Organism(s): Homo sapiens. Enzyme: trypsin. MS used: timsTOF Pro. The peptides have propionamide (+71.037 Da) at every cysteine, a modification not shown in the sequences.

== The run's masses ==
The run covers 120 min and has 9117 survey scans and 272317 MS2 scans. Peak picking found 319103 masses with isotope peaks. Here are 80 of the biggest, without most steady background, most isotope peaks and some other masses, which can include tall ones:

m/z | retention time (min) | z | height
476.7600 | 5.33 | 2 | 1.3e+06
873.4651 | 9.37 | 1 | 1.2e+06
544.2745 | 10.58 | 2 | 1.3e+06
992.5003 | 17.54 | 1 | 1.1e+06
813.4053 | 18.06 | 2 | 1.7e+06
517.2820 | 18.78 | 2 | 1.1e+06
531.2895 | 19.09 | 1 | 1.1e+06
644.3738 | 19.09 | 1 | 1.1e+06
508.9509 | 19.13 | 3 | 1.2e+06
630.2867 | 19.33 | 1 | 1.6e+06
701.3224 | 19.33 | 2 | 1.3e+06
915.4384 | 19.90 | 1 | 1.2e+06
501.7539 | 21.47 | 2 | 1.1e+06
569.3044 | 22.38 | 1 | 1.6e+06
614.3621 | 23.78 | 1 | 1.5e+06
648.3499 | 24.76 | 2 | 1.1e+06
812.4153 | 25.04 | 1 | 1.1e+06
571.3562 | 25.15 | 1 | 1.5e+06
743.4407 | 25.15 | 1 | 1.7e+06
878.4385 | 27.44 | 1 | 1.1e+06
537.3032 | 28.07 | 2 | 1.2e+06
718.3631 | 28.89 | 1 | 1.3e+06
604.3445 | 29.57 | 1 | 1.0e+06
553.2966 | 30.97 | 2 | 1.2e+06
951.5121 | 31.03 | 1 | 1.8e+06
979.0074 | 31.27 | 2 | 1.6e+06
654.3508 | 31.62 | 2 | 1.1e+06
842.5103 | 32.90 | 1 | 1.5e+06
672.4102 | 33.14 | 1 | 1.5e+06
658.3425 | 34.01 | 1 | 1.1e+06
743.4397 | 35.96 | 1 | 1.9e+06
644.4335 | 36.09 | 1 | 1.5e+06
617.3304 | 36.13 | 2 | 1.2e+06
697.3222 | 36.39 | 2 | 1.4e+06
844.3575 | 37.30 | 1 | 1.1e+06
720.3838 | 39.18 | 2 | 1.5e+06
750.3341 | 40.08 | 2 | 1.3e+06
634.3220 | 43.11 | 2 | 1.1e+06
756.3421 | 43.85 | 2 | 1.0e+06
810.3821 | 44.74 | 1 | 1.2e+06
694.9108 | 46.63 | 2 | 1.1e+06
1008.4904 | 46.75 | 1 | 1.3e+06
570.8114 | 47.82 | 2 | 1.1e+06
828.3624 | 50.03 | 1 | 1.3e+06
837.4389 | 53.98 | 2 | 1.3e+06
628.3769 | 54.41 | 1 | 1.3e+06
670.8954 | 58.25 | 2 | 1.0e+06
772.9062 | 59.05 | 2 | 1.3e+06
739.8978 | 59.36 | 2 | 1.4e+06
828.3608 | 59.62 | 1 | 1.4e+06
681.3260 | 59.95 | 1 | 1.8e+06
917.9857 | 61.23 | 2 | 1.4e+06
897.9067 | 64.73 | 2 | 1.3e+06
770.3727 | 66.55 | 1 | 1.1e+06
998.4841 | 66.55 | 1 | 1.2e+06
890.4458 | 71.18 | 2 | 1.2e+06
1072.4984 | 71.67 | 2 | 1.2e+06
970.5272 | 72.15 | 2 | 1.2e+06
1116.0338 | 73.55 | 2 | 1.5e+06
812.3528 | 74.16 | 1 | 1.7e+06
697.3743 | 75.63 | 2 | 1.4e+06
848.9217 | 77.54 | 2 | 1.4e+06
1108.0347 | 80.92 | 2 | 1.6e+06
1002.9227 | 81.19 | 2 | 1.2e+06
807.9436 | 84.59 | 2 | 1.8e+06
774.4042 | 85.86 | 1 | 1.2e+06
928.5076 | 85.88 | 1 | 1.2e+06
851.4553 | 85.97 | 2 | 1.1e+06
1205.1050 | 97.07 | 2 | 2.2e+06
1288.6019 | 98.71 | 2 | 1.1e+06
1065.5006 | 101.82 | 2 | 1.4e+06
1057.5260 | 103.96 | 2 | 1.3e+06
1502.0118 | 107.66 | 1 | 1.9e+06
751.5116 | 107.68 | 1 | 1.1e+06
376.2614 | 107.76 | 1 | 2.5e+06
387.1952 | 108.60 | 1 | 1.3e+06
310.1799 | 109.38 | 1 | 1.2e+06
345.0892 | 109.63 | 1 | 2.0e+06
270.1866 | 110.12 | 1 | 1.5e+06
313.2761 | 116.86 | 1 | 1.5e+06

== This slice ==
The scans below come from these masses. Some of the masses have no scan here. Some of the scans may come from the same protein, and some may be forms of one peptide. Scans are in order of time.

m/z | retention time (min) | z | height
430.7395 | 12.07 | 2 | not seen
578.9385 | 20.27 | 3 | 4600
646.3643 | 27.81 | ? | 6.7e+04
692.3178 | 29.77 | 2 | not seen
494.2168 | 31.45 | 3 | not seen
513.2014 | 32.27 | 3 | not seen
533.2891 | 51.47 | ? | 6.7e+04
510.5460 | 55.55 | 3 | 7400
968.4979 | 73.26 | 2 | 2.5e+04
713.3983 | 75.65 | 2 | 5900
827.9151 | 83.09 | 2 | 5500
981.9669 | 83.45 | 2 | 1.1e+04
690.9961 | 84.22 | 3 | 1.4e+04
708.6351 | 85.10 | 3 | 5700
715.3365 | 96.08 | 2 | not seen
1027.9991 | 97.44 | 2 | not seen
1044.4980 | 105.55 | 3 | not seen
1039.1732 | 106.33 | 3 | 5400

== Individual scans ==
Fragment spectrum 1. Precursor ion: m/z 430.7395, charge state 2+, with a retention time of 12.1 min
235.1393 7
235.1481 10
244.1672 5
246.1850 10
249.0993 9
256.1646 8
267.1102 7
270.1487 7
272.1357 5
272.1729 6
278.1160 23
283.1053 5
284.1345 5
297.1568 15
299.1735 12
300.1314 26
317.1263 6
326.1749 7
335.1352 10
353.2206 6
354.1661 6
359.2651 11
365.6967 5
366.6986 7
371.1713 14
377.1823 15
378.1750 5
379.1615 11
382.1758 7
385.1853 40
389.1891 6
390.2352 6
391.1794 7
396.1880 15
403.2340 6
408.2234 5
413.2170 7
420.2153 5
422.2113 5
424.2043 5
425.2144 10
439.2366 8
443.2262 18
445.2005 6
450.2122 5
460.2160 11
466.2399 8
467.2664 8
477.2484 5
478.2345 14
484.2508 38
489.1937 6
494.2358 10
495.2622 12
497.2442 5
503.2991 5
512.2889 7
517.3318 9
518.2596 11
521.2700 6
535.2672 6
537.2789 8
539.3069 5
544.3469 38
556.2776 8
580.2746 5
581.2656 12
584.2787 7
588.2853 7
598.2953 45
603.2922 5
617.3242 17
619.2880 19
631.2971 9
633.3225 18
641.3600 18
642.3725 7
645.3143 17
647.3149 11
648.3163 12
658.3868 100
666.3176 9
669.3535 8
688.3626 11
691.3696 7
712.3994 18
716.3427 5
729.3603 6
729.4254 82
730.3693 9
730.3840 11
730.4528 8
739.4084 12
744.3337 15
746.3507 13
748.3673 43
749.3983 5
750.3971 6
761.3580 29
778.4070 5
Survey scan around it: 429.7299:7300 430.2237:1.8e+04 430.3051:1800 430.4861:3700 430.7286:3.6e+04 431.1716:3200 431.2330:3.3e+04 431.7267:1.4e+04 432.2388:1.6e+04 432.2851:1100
Peptide call: MANGQLVK
Assignment confidence: 99%
Peaks accounted for:
246.1850,y2 +VK
359.2651,y3 +L
244.1672,y4^2 +Q
544.3469,y5 +G
658.3868,y6 +N
729.4254,y7 +A
317.1263,b3 +MAN
641.3600,y6-17
712.3994,y7-17
299.1735,internal GQL
300.1314,internal NGQ
413.2170,internal NGQL

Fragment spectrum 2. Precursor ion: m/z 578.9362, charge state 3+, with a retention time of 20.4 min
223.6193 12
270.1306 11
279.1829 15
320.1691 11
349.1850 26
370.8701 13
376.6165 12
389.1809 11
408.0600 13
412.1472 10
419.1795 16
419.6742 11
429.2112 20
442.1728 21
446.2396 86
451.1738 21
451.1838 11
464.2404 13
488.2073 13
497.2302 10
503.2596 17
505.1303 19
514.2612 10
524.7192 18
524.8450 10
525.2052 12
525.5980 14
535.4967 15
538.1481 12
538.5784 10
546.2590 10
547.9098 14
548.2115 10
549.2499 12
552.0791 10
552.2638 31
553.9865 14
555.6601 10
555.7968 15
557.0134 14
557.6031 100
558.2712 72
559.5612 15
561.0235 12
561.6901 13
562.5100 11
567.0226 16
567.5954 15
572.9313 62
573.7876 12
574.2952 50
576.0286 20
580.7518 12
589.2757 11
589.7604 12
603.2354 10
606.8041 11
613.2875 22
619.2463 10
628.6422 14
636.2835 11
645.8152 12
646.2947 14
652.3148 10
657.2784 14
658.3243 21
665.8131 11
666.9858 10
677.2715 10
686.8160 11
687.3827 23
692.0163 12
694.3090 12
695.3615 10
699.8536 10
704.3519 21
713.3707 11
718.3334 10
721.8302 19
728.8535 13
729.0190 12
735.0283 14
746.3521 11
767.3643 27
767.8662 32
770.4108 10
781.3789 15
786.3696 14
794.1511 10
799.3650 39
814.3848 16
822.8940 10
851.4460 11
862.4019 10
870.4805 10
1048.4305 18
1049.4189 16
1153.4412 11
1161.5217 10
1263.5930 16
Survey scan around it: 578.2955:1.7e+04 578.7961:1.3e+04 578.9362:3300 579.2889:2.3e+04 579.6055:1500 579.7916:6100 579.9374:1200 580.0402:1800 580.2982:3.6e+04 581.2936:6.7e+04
Peptide call: HSM[Oxidation]REEDFIQPSSR
Assignment confidence: 99%
Peaks accounted for:
349.1850,y3 +SSR
446.2396,y4 +P
223.6193,y4^2
574.2952,y5 +Q
687.3827,y6 +I
799.3650,y13^2
657.2784,b5
451.1738,b7^2 +ED
1048.4305,b8 +F
524.7192,b8^2
1161.5217,b9 +I
429.2112,y4-17
464.2404,b4-64
442.1728,b7-18^2
636.2835,b10-18^2
557.6031,precursor-64^3
572.9313,precursor-18^3

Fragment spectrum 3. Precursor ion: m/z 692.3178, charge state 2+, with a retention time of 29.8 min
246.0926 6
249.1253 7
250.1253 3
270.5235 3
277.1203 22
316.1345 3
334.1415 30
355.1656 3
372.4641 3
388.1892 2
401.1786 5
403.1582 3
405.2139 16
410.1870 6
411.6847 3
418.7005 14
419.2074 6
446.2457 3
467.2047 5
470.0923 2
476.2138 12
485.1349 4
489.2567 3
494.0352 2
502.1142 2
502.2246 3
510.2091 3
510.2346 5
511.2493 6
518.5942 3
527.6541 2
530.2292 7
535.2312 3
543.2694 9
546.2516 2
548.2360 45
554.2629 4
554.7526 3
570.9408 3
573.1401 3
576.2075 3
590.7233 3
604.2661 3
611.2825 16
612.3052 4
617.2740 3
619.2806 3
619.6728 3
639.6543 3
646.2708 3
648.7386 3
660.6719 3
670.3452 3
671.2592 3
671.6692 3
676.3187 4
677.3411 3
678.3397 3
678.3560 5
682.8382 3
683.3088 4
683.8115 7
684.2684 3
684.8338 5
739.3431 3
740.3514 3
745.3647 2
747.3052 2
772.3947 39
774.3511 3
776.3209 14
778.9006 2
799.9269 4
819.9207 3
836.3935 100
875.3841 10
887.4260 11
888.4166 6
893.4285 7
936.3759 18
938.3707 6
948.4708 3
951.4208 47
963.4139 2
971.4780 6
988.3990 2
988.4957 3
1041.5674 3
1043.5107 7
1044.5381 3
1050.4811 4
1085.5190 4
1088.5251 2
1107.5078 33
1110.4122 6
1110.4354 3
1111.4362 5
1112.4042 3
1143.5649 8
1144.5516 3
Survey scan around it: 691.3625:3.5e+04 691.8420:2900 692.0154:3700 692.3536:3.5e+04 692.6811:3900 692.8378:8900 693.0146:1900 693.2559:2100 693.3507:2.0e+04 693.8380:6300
Peptide call: FEGVDPQTTSM[Oxidation]R
Assignment confidence: 99%
Peaks accounted for:
510.2346,y4
611.2825,y5 +T
739.3431,y6 +Q
836.3935,y7 +P
418.7005,y7^2
951.4208,y8 +D
476.2138,y8^2
1050.4811,y9 +V
1107.5078,y10 +G
554.2629,y10^2
277.1203,b2 +FE
334.1415,b3 +G
548.2360,b5 +VD
772.3947,y7-64
410.1870,y7-17^2
887.4260,y8-64
467.2047,y8-18^2
1043.5107,y10-64
530.2292,b5-18
249.1253,a2
683.3088,precursor-18^2

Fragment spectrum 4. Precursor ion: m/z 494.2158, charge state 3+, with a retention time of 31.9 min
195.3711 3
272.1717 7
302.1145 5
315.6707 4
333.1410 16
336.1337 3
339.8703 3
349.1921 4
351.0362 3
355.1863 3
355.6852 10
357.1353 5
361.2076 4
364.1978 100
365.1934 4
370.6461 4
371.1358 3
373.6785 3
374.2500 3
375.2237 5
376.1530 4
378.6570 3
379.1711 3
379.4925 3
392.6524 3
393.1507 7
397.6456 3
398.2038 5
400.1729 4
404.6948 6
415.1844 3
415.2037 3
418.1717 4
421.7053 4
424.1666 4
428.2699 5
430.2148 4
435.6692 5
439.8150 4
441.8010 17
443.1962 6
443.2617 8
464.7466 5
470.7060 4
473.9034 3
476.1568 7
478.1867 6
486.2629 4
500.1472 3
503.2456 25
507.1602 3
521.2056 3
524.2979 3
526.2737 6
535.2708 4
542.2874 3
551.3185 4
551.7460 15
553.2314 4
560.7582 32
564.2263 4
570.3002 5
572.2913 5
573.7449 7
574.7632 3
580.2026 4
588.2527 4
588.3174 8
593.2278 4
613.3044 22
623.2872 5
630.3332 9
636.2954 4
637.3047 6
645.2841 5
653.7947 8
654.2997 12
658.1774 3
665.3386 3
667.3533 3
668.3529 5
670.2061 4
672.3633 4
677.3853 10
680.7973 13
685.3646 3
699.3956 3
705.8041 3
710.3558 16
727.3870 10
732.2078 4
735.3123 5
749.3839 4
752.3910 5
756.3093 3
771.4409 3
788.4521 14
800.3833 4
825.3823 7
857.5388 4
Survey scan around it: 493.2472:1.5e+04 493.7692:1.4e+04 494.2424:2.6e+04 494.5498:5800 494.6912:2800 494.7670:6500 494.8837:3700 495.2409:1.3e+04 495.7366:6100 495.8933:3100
Peptide call: CWDYDPSDRPR
Assignment confidence: 99%
Peaks accounted for:
272.1717,y2 +PR
428.2699,y3 +R
630.3332,y5 +SD
315.6707,y5^2
727.3870,y6 +P
364.1978,y6^2
421.7053,y7^2 +D
503.2456,y8^2 +Y
560.7582,y9^2 +D
653.7947,y10^2 +W
476.1568,b3 +CWD
526.2737,y4-17
613.3044,y5-17
710.3558,y6-17
355.1863,y6-18^2
355.6852,y6-17^2
825.3823,y7-17
551.7460,y9-18^2
645.2841,y10-17^2
333.1410,a2
302.1145,internal WD
376.1530,internal YDP
580.2026,internal WDYD
654.2997,y10^2+i

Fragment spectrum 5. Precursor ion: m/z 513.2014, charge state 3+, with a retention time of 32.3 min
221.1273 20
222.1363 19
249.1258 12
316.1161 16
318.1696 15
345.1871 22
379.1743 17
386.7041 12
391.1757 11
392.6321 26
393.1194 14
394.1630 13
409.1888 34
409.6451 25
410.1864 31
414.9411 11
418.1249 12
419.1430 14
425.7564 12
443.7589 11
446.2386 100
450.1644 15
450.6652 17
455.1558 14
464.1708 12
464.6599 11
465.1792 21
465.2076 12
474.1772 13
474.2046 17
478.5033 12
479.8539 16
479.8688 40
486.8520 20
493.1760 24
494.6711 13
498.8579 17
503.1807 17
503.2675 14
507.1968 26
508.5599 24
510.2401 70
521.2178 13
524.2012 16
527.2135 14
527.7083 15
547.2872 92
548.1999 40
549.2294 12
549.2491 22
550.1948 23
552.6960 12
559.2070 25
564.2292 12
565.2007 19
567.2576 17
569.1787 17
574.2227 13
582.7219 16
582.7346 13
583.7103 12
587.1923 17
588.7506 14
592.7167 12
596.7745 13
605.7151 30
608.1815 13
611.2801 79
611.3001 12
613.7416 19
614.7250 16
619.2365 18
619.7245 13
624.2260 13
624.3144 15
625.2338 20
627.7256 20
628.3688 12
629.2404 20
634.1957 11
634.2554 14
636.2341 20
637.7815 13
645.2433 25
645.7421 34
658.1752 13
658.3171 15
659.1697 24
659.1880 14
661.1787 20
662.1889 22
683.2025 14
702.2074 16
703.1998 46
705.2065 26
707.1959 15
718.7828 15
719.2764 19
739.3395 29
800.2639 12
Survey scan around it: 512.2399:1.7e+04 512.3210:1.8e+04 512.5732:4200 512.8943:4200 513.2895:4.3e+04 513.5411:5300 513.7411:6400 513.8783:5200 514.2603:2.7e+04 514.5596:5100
Against scan 3, the neutral mass is about 153.96 Da heavier. Recurring here: scan 3's y4, y5 and y6. Moved by the same mass: scan 3's b5 to 702.2074 (b6 here).
Peptide call: TFEGVDPQTTSM[Oxidation]R, carrying an iron(III) ion in place of three protons (+52.911 Da) at an undetermined site
Assignment confidence: 90%
Peaks accounted for:
409.1888,y3 +SM[Oxidation]R
510.2401,y4 +T
611.2801,y5 +T
739.3395,y6 +Q
645.2433,y11^2
718.7828,y12^2 +F
249.1258,b2 +TF
702.2074,b6
391.1757,y3-18
446.2386,y4-64
547.2872,y5-64
410.1864,y7-17^2
636.2341,y11-18^2
221.1273,a2
507.1968,precursor-18^3
645.7421,y11^2+i

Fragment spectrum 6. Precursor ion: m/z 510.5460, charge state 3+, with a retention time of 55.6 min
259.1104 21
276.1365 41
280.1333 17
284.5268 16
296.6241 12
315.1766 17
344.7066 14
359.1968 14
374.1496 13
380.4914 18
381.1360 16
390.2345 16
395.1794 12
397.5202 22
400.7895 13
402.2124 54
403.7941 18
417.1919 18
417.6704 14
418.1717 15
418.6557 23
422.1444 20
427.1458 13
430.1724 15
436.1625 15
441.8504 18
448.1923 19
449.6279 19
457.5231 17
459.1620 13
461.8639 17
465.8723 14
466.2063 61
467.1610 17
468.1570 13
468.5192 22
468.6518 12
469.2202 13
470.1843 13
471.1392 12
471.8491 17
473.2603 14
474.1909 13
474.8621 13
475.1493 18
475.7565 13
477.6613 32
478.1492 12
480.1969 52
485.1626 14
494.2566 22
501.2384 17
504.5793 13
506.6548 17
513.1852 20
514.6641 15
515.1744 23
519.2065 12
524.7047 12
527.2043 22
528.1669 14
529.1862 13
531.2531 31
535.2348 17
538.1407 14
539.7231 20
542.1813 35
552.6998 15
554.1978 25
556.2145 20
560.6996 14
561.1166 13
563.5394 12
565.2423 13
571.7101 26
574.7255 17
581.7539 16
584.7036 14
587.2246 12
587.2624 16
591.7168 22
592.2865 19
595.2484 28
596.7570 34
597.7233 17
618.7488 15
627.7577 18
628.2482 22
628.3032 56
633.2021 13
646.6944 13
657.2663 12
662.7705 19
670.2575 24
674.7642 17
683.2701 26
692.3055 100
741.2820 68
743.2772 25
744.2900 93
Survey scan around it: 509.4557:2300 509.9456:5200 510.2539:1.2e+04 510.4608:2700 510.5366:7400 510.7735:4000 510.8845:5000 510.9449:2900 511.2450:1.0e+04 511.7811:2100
Peptide call: FQLLEGPPESM[Oxidation]GR, carrying an iron(III) ion in place of three protons (+52.911 Da) at an undetermined site
Assignment confidence: 90%
Peaks accounted for:
466.2063,y4
595.2484,y5 +E
692.3055,y6 +P
395.1794,y7^2 +P
514.6641,y9^2 +E[Cation:Fe]G
627.7577,y11^2 +LL
276.1365,b2 +FQ
741.2820,b6
315.1766,y3-64
402.2124,y4-64
448.1923,y4-18
531.2531,y5-64
628.3032,y6-64
618.7488,y11-18^2
683.2701,y12-17^2
259.1104,b2-17

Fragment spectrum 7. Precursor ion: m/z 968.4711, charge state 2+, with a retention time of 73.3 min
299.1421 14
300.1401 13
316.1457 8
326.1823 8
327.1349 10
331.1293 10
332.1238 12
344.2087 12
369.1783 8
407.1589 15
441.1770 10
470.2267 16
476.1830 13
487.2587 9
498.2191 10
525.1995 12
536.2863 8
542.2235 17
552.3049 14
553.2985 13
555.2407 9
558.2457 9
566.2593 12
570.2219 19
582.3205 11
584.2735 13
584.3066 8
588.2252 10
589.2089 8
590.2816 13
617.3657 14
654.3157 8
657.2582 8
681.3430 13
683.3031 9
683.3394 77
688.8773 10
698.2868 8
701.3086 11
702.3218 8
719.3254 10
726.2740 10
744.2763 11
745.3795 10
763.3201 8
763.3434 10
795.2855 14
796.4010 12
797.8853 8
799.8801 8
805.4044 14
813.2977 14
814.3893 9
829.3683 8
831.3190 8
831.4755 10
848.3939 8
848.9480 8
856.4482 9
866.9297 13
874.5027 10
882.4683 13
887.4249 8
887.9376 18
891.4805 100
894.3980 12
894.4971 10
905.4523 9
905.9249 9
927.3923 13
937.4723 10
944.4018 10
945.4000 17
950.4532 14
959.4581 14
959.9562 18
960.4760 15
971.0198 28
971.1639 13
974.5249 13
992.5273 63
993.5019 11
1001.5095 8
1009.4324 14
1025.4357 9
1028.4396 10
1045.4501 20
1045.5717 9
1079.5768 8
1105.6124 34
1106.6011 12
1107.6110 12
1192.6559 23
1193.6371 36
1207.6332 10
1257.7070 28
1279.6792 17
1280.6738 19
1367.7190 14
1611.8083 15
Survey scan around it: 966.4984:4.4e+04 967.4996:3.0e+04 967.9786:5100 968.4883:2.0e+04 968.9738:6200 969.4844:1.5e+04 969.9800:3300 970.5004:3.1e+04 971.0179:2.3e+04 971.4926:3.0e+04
Peptide call: YYGGESSSITPLEELYK
Assignment confidence: 99%
Peaks accounted for:
552.3049,y4
681.3430,y5 +E
891.4805,y7 +PL
992.5273,y8 +T
1105.6124,y9 +I
1192.6559,y10 +S
1279.6792,y11 +S
805.4044,y15^2
327.1349,b2 +YY
441.1770,b4 +GG
570.2219,b5 +E
657.2582,b6 +S
744.2763,b7 +S
831.3190,b8 +S
944.4018,b9 +I
1045.4501,b10 +T
974.5249,y8-18
796.4010,y15-18^2
726.2740,b7-18
813.2977,b8-18
299.1421,a2
542.2235,a5
959.4581,precursor-18^2
959.9562,precursor-17^2
407.1589,internal YGGE
745.3795,internal PLEELY
1280.6738,y11+i

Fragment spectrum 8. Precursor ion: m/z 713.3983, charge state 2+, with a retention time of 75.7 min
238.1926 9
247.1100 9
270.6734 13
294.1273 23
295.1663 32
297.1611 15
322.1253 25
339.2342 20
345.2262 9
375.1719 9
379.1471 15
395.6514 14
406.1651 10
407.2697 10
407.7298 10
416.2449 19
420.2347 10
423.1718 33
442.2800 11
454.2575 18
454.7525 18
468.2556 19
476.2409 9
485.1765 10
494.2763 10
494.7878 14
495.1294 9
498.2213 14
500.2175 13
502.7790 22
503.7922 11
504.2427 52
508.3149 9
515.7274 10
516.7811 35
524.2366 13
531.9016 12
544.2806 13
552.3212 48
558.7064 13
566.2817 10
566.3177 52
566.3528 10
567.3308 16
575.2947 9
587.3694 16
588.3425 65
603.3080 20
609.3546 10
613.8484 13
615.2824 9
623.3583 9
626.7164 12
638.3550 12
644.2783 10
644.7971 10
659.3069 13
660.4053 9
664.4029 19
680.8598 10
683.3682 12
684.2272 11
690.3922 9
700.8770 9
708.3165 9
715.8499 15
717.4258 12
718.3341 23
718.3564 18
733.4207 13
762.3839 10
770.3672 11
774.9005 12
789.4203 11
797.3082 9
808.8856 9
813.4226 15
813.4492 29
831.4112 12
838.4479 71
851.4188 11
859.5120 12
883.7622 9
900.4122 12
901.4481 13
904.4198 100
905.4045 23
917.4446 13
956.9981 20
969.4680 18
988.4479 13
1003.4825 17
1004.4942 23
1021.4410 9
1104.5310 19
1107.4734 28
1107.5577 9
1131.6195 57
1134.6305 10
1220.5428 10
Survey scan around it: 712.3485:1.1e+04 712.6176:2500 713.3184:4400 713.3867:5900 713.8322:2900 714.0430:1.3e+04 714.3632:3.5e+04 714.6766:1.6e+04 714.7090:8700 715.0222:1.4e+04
Peptide call: LPKPDLCPPVLY
Assignment confidence: 99%
Peaks accounted for:
295.1663,y2 +LY
588.3425,y5 +PPV
762.3839,y6 +C
339.2342,b3 +LPK
664.4029,b6 +PDL
838.4479,b7 +C
468.2556,b8^2 +P
516.7811,b9^2 +P
1131.6195,b10 +V
566.3177,b10^2
613.8484,b11-18^2
500.2175,internal PDLC

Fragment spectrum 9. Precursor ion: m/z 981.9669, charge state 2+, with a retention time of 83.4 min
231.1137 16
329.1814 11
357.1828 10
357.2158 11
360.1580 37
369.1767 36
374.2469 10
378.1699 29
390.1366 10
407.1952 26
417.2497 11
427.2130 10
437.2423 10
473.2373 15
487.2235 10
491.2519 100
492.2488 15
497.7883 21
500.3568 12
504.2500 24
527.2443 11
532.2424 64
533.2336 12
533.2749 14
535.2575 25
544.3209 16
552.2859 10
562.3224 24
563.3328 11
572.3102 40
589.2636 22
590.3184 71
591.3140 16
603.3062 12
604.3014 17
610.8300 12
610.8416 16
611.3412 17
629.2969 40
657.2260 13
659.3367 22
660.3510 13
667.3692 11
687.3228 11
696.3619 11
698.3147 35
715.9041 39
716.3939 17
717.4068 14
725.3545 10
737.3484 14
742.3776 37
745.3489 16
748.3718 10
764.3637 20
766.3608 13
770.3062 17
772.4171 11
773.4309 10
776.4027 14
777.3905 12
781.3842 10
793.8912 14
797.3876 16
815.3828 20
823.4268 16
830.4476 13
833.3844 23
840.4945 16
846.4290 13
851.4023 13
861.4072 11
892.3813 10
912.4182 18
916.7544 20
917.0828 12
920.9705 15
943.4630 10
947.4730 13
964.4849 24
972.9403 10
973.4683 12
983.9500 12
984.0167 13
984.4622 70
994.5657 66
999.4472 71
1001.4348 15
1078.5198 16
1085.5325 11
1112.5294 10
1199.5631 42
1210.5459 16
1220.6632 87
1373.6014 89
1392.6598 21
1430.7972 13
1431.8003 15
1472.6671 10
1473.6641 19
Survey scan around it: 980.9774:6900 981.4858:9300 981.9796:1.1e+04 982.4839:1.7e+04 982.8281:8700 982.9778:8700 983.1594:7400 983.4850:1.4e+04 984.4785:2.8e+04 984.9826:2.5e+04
Peptide call: FTELVCSLSDVYQMEK
Assignment confidence: 99%
Peaks accounted for:
407.1952,y3 +MEK
535.2575,y4 +Q
698.3147,y5 +Y
797.3876,y6 +V
912.4182,y7 +D
999.4472,y8 +S
1112.5294,y9 +L
1199.5631,y10 +S
1373.6014,y11 +C
1472.6671,y12 +V
378.1699,b3 +FTE
491.2519,b4 +L
590.3184,b5 +V
764.3637,b6 +C
851.4023,b7 +S
964.4849,b8 +L
231.1137,b2-18
360.1580,b3-18
473.2373,b4-18
572.3102,b5-18
833.3844,b7-18
562.3224,a5
972.9403,precursor-18^2
973.4683,precursor-17^2

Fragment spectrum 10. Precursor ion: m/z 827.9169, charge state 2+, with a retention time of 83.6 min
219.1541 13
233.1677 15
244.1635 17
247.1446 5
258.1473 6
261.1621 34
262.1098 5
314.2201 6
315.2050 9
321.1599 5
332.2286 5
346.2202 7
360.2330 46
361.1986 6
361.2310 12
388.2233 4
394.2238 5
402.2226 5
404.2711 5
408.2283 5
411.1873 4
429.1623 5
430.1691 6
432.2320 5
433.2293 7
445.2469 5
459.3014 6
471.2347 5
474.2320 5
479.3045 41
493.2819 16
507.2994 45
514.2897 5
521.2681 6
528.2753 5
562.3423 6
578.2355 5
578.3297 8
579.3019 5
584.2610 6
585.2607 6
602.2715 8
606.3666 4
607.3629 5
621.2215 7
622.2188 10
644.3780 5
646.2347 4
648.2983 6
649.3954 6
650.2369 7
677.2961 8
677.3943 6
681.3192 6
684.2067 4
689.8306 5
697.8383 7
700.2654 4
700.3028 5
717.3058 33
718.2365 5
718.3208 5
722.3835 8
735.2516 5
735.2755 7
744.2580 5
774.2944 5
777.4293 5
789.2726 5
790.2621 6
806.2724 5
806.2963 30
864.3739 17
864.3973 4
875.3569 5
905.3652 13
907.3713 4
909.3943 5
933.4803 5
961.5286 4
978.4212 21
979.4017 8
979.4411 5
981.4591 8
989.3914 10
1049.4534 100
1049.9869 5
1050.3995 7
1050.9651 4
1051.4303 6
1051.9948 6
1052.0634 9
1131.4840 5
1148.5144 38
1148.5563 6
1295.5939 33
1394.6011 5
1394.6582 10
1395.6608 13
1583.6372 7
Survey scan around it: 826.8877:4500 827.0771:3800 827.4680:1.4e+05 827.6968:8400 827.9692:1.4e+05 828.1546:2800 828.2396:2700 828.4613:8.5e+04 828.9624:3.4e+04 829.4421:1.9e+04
Peptide call: FLVFVANFDENDPK
Assignment confidence: 99%
Peaks accounted for:
244.1635,y2 +PK
602.2715,y5 +END
717.3058,y6 +D
864.3739,y7 +F
978.4212,y8 +N
1049.4534,y9 +A
1148.5144,y10 +V
1295.5939,y11 +F
648.2983,y11^2
1394.6582,y12 +V
697.8383,y12^2
261.1621,b2 +FL
360.2330,b3 +V
507.2994,b4 +F
606.3666,b5 +V
677.3943,b6 +A
584.2610,y5-18
585.2607,y5-17
700.2654,y6-17
1131.4840,y10-17
1394.6011,b12-17
233.1677,a2
332.2286,a3
479.3045,a4
247.1446,internal VF
1395.6608,y12+i

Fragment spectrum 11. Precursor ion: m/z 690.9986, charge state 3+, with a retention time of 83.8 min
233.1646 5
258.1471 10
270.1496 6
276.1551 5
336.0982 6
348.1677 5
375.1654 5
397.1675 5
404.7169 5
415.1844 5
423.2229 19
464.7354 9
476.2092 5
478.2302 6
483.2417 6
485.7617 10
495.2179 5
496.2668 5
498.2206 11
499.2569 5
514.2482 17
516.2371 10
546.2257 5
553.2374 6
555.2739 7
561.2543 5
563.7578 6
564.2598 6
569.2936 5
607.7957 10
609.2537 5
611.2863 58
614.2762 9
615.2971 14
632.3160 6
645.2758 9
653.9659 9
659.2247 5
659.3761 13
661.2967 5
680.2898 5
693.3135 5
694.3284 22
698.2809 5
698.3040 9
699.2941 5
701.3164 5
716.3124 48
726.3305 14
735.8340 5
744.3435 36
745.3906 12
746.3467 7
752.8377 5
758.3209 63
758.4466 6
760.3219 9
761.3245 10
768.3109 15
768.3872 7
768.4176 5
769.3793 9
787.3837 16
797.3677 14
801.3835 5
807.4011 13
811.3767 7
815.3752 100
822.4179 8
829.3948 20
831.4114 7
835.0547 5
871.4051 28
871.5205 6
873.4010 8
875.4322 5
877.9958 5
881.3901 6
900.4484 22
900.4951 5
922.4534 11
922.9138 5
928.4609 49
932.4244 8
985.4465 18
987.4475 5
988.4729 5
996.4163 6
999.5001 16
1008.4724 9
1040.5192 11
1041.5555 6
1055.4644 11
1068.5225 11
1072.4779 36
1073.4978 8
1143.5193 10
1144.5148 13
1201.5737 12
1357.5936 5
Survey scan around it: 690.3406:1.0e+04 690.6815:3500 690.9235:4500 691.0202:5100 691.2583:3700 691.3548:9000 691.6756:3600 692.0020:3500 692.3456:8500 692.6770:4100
Peptide call: VPSTETEALASNLM[Oxidation]GMFEK
Assignment confidence: 98%
Peaks accounted for:
276.1551,y2 +EK
423.2229,y3 +F
611.2863,y5 +GM
758.3209,y6 +M[Oxidation]
871.4051,y7 +L
985.4465,y8 +N
1072.4779,y9 +S
1143.5193,y10 +A
514.2482,b5
615.2971,b6 +T
744.3435,b7 +E
815.3752,b8 +A
928.4609,b9 +L
999.5001,b10 +A
258.1471,y2-18
807.4011,y7-64
726.3305,b7-18
797.3677,b8-18
1068.5225,b11-18
787.3837,a8
415.1844,internal PSTE
645.2758,internal PSTETE
1144.5148,y10+i

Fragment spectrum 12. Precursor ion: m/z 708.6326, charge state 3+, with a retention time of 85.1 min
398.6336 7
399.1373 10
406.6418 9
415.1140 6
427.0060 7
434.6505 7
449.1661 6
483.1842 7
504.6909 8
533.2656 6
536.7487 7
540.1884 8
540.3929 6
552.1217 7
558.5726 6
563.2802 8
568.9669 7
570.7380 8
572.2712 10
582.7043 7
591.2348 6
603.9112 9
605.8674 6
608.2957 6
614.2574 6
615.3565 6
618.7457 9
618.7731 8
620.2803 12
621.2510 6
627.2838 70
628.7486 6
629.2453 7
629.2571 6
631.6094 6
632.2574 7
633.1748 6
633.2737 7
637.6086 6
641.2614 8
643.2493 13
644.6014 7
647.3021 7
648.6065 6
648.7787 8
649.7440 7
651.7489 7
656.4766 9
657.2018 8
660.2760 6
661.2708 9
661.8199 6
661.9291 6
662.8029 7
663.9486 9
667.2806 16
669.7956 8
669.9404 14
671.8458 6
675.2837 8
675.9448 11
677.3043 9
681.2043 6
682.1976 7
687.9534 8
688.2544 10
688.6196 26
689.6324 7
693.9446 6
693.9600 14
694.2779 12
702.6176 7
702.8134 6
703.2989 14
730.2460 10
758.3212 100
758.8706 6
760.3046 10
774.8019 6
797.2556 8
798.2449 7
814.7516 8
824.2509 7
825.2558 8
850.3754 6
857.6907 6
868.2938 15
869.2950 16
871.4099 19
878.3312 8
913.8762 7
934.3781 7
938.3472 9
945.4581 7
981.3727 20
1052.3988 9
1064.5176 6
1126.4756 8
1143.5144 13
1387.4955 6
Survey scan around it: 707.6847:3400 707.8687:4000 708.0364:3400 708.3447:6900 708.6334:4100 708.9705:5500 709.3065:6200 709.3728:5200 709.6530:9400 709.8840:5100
Peptide call: VPSTETEALASNLMGM[Oxidation]FEK with an iron(III) ion in place of three protons (+52.911 Da) (unlocalised)
Assignment confidence: 40%
Peaks accounted for:
627.2838,y5
758.3212,y6 +M
871.4099,y7 +L
536.7487,y9^2 +SN
1143.5144,y10 +A
572.2712,y10^2
797.2556,b7
868.2938,b8 +A
981.3727,b9 +L
1052.3988,b10 +A
1126.4756,y10-17
620.2803,y11-17^2
702.6176,precursor-18^3
869.2950,b8+i

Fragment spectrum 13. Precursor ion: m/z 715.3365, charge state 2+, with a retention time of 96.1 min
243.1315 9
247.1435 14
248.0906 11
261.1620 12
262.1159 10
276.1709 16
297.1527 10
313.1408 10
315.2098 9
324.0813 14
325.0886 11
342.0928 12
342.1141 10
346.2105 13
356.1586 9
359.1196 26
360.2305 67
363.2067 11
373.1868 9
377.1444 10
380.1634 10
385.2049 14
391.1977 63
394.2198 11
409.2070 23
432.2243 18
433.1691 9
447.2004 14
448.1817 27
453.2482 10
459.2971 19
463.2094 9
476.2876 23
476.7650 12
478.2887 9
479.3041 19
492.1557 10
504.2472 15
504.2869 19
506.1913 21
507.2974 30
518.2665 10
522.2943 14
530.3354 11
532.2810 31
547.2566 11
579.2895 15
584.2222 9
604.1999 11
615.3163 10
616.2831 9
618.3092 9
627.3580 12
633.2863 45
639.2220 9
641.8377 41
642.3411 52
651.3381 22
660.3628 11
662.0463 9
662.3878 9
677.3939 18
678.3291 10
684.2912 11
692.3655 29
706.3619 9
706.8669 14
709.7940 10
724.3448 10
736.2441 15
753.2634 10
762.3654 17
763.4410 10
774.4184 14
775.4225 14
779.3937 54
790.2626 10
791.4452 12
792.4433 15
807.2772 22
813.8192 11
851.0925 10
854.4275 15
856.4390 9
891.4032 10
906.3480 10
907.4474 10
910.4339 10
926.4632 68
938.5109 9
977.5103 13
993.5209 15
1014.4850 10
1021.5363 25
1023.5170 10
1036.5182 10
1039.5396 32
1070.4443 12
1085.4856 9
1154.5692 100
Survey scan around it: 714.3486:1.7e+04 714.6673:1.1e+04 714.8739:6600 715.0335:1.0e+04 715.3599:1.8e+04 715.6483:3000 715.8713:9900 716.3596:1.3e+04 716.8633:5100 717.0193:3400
Compared with scan 10, this peptide measures about 225.16 Da lighter. Recurring here: scan 10's b2, b3, b4 and b6. Shifted by that mass: scan 10's y6 to 492.1557 (y4 here), y7 to 639.2220 (y5 here), y8 to 753.2634 (y6 here), y11 to 1070.4443 (y9 here).
Peptide call: FLVFVANFDEND
Assignment confidence: 99%
Peaks accounted for:
248.0906,y2 +ND
492.1557,y4 +DE
639.2220,y5 +F
753.2634,y6 +N
1070.4443,y9 +FVA
261.1620,b2 +FL
360.2305,b3 +V
507.2974,b4 +F
677.3939,b6 +VA
791.4452,b7 +N
938.5109,b8 +F
359.1196,y3-18
736.2441,y6-17
807.2772,y7-17
906.3480,y8-17
774.4184,b7-17
1036.5182,b9-17
479.3041,a4

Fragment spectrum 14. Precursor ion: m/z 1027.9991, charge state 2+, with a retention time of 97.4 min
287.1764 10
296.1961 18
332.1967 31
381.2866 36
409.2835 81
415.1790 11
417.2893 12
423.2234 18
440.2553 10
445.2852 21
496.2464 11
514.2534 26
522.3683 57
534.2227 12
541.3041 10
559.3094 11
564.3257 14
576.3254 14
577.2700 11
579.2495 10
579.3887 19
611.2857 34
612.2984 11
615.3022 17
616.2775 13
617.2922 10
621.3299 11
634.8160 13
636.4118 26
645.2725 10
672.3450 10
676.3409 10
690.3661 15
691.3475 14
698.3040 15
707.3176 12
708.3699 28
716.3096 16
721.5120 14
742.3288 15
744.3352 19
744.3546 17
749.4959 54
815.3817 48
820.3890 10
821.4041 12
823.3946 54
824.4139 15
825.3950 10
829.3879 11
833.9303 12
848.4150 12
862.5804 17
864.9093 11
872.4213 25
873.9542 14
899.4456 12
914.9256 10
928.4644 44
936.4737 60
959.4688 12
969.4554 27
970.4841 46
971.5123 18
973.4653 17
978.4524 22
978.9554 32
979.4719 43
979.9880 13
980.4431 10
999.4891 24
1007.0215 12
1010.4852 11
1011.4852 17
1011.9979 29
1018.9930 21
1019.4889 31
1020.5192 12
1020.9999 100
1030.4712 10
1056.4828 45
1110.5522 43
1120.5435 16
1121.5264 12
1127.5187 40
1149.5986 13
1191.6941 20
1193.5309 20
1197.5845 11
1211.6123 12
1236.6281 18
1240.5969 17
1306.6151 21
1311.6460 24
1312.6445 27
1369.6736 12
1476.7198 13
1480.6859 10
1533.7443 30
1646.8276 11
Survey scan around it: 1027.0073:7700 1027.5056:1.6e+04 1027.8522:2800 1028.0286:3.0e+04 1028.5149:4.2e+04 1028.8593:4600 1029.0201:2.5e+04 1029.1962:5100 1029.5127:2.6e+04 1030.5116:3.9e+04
Against scan 11, this peptide measures about 15.99 Da lighter. Recurring here: scan 11's b5, b6, b7, b8, b9, b10, y3 and y5. Shifted by that mass: scan 11's y6 to 742.3288, y8 to 969.4554, y9 to 1056.4828, y10 to 1127.5187.
Peptide call: VPSTETEALASNLMGMFEK
Assignment confidence: 99%
Peaks accounted for:
423.2234,y3 +FEK
611.2857,y5 +GM
742.3288,y6 +M
969.4554,y8 +NL
1056.4828,y9 +S
1127.5187,y10 +A
1240.5969,y11 +L
1311.6460,y12 +A
978.4524,y18^2
514.2534,b5
615.3022,b6 +T
744.3352,b7 +E
815.3817,b8 +A
928.4644,b9 +L
999.4891,b10 +A
612.2984,y11-17^2
496.2464,b5-18
1018.9930,precursor-18^2
1019.4889,precursor-17^2
415.1790,internal PSTE
645.2725,internal PSTETE
978.9554,y18^2+i
1312.6445,y12+i
Looks chimeric with: LPVVIGGLLDVDCSEDVIK [z=2] - b4 409.2835, b5 522.3683, b6 579.3887, b7 636.4118, y6 690.3661, b8 749.4959, b9 862.5804, b12 1191.6941, y10 1193.5309, y11 1306.6151, y13 1476.7198, y14 1533.7443, y15 1646.8276

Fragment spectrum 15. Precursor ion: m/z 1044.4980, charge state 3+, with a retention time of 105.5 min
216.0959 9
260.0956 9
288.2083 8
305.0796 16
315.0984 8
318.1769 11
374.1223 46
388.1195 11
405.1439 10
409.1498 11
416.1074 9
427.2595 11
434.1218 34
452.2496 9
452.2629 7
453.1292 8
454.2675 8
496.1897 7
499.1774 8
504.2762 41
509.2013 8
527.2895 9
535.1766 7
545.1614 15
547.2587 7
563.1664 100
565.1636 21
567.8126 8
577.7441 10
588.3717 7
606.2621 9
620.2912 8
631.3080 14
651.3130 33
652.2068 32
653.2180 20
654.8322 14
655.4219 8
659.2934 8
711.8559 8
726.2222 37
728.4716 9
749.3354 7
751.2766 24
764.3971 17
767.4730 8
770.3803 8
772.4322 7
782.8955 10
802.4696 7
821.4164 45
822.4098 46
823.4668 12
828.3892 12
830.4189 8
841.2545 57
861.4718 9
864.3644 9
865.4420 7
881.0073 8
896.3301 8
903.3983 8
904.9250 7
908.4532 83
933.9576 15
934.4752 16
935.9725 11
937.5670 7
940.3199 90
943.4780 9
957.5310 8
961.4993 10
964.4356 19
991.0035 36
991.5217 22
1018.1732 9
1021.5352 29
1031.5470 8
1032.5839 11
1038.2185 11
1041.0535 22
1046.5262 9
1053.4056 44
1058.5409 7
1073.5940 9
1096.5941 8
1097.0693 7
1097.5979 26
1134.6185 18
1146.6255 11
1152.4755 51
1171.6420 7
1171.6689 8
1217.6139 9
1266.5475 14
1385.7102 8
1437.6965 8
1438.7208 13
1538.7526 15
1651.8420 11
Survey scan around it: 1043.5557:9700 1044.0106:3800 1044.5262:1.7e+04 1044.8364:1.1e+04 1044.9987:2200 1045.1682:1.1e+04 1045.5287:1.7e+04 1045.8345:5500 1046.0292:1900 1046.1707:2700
Peptide call: [Acetyl]-M[Oxidation]DEEYDVIVLGTGLTECILSGIM[Oxidation]SVNGK
Assignment confidence: 99%
Peaks accounted for:
318.1769,y3 +NGK
504.2762,y5 +SV
651.3130,y6 +M[Oxidation]
764.3971,y7 +I
821.4164,y8 +G
908.4532,y9 +S
1021.5352,y10 +L
1134.6185,y11 +I
567.8126,y11^2
654.8322,y12^2 +C
1437.6965,y13 +E
1538.7526,y14 +T
1651.8420,y15 +L
1096.5941,y21^2
305.0796,b2 +[Acetyl]-M[Oxidation]D
434.1218,b3 +E
563.1664,b4 +E
726.2222,b5 +Y
841.2545,b6 +D
940.3199,b7 +V
1053.4056,b8 +I
1152.4755,b9 +V
957.5310,y10-64
416.1074,b3-18
216.0959,internal GTG
405.1439,internal TEC

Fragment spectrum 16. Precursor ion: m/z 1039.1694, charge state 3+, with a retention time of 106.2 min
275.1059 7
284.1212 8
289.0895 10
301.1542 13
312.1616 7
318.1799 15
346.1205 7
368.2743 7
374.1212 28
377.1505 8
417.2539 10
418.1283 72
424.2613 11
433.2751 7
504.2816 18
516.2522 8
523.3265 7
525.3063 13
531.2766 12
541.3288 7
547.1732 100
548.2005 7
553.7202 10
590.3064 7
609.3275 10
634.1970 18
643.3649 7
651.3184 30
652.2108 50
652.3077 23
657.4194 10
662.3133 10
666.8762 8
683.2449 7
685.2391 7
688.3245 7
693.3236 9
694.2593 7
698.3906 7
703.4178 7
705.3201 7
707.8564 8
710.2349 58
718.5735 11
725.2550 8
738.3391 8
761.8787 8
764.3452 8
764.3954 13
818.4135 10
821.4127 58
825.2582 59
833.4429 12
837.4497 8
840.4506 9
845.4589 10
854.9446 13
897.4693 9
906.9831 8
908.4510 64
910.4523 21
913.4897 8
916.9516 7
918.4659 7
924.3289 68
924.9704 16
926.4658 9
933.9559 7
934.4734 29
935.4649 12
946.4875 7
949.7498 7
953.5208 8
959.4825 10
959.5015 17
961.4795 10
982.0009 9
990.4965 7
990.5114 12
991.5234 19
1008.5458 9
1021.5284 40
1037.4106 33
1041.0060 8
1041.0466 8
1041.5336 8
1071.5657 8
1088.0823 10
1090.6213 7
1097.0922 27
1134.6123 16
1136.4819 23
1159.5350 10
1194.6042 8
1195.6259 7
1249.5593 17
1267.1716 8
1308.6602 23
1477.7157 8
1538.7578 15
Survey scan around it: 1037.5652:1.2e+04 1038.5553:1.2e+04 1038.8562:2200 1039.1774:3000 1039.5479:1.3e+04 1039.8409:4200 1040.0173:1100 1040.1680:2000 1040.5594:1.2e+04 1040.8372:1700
Compared with scan 15, the neutral mass is about 15.99 Da lighter. Recurring here: that scan's y5, y6, y7, y8, y9, y10, y11 and y14. Shifted by that mass: scan 15's b2 to 289.0895, b3 to 418.1283, b4 to 547.1732, b5 to 710.2349, b6 to 825.2582.
Peptide call: [Acetyl]-MDEEYDVIVLGTGLTECILSGIM[Oxidation]SVNGK
Assignment confidence: 99%
Peaks accounted for:
318.1799,y3 +NGK
417.2539,y4 +V
504.2816,y5 +S
651.3184,y6 +M[Oxidation]
764.3954,y7 +I
821.4127,y8 +G
908.4510,y9 +S
1021.5284,y10 +L
1134.6123,y11 +I
1308.6602,y12 +C
1538.7578,y14 +TE
854.9446,y16^2 +GL
933.9559,y18^2 +GT
990.5114,y19^2 +L
289.0895,b2 +[Acetyl]-MD
418.1283,b3 +E
547.1732,b4 +E
710.2349,b5 +Y
825.2582,b6 +D
924.3289,b7 +V
1037.4106,b8 +I
1136.4819,b9 +V
1249.5593,b10 +L
301.1542,y3-17
924.9704,y18-18^2
982.0009,y19-17^2
1088.0823,y21-17^2
374.1212,internal DEE

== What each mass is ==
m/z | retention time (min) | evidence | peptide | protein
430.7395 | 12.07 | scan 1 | MANGQLVK | GDI1 (or a close relative)
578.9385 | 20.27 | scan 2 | HSM[Oxidation]REEDFIQPSSR | PTK2B
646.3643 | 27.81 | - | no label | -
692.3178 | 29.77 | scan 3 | FEGVDPQTTSM[Oxidation]R | GDI1
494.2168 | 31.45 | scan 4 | CWDYDPSDRPR | PTK2B
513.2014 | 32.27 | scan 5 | TFEGVDPQTTSM[Oxidation]R and an iron(III) ion in place of three protons (+52.911 Da), position not fixed by the fragments | GDI1
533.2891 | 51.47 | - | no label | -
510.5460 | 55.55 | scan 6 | FQLLEGPPESM[Oxidation]GR plus an iron(III) ion in place of three protons (+52.911 Da), site not determined | GDI1
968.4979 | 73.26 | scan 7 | YYGGESSSITPLEELYK | GDI1
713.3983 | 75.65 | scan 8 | LPKPDLCPPVLY | PTK2B
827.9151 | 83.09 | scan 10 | FLVFVANFDENDPK | GDI1
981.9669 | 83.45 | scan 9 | FTELVCSLSDVYQMEK | PTK2B
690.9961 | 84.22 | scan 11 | VPSTETEALASNLM[Oxidation]GMFEK | GDI1
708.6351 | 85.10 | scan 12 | VPSTETEALASNLMGM[Oxidation]FEK with an iron(III) ion in place of three protons (+52.911 Da) (unlocalised) (only a guess) | GDI1, if the peptide is right
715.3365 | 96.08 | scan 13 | FLVFVANFDEND | GDI1
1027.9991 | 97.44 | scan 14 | VPSTETEALASNLMGMFEK | GDI1
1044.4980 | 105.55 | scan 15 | [Acetyl]-M[Oxidation]DEEYDVIVLGTGLTECILSGIM[Oxidation]SVNGK | GDI1
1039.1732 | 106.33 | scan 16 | [Acetyl]-MDEEYDVIVLGTGLTECILSGIM[Oxidation]SVNGK | GDI1

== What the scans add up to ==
- Scans 1, 3, 5, 6, 7, 10, 11, 13, 14, 15 and 16: 9 peptides of Rab GDP dissociation inhibitor alpha (GDI1, P31150). These scans cover residues 1-28, 38-54, 56-68, 82-89, 119-137 and 143-169 of its 447 residues. 1 of the peptides could also come from a close relative. Scan 12 may belong here too.
- Scans 2, 4, 8 and 9: 4 peptides of Protein-tyrosine kinase 2-beta (PTK2B, Q14289). These scans cover residues 644-655, 661-687 and 777-790 of its 1009 residues.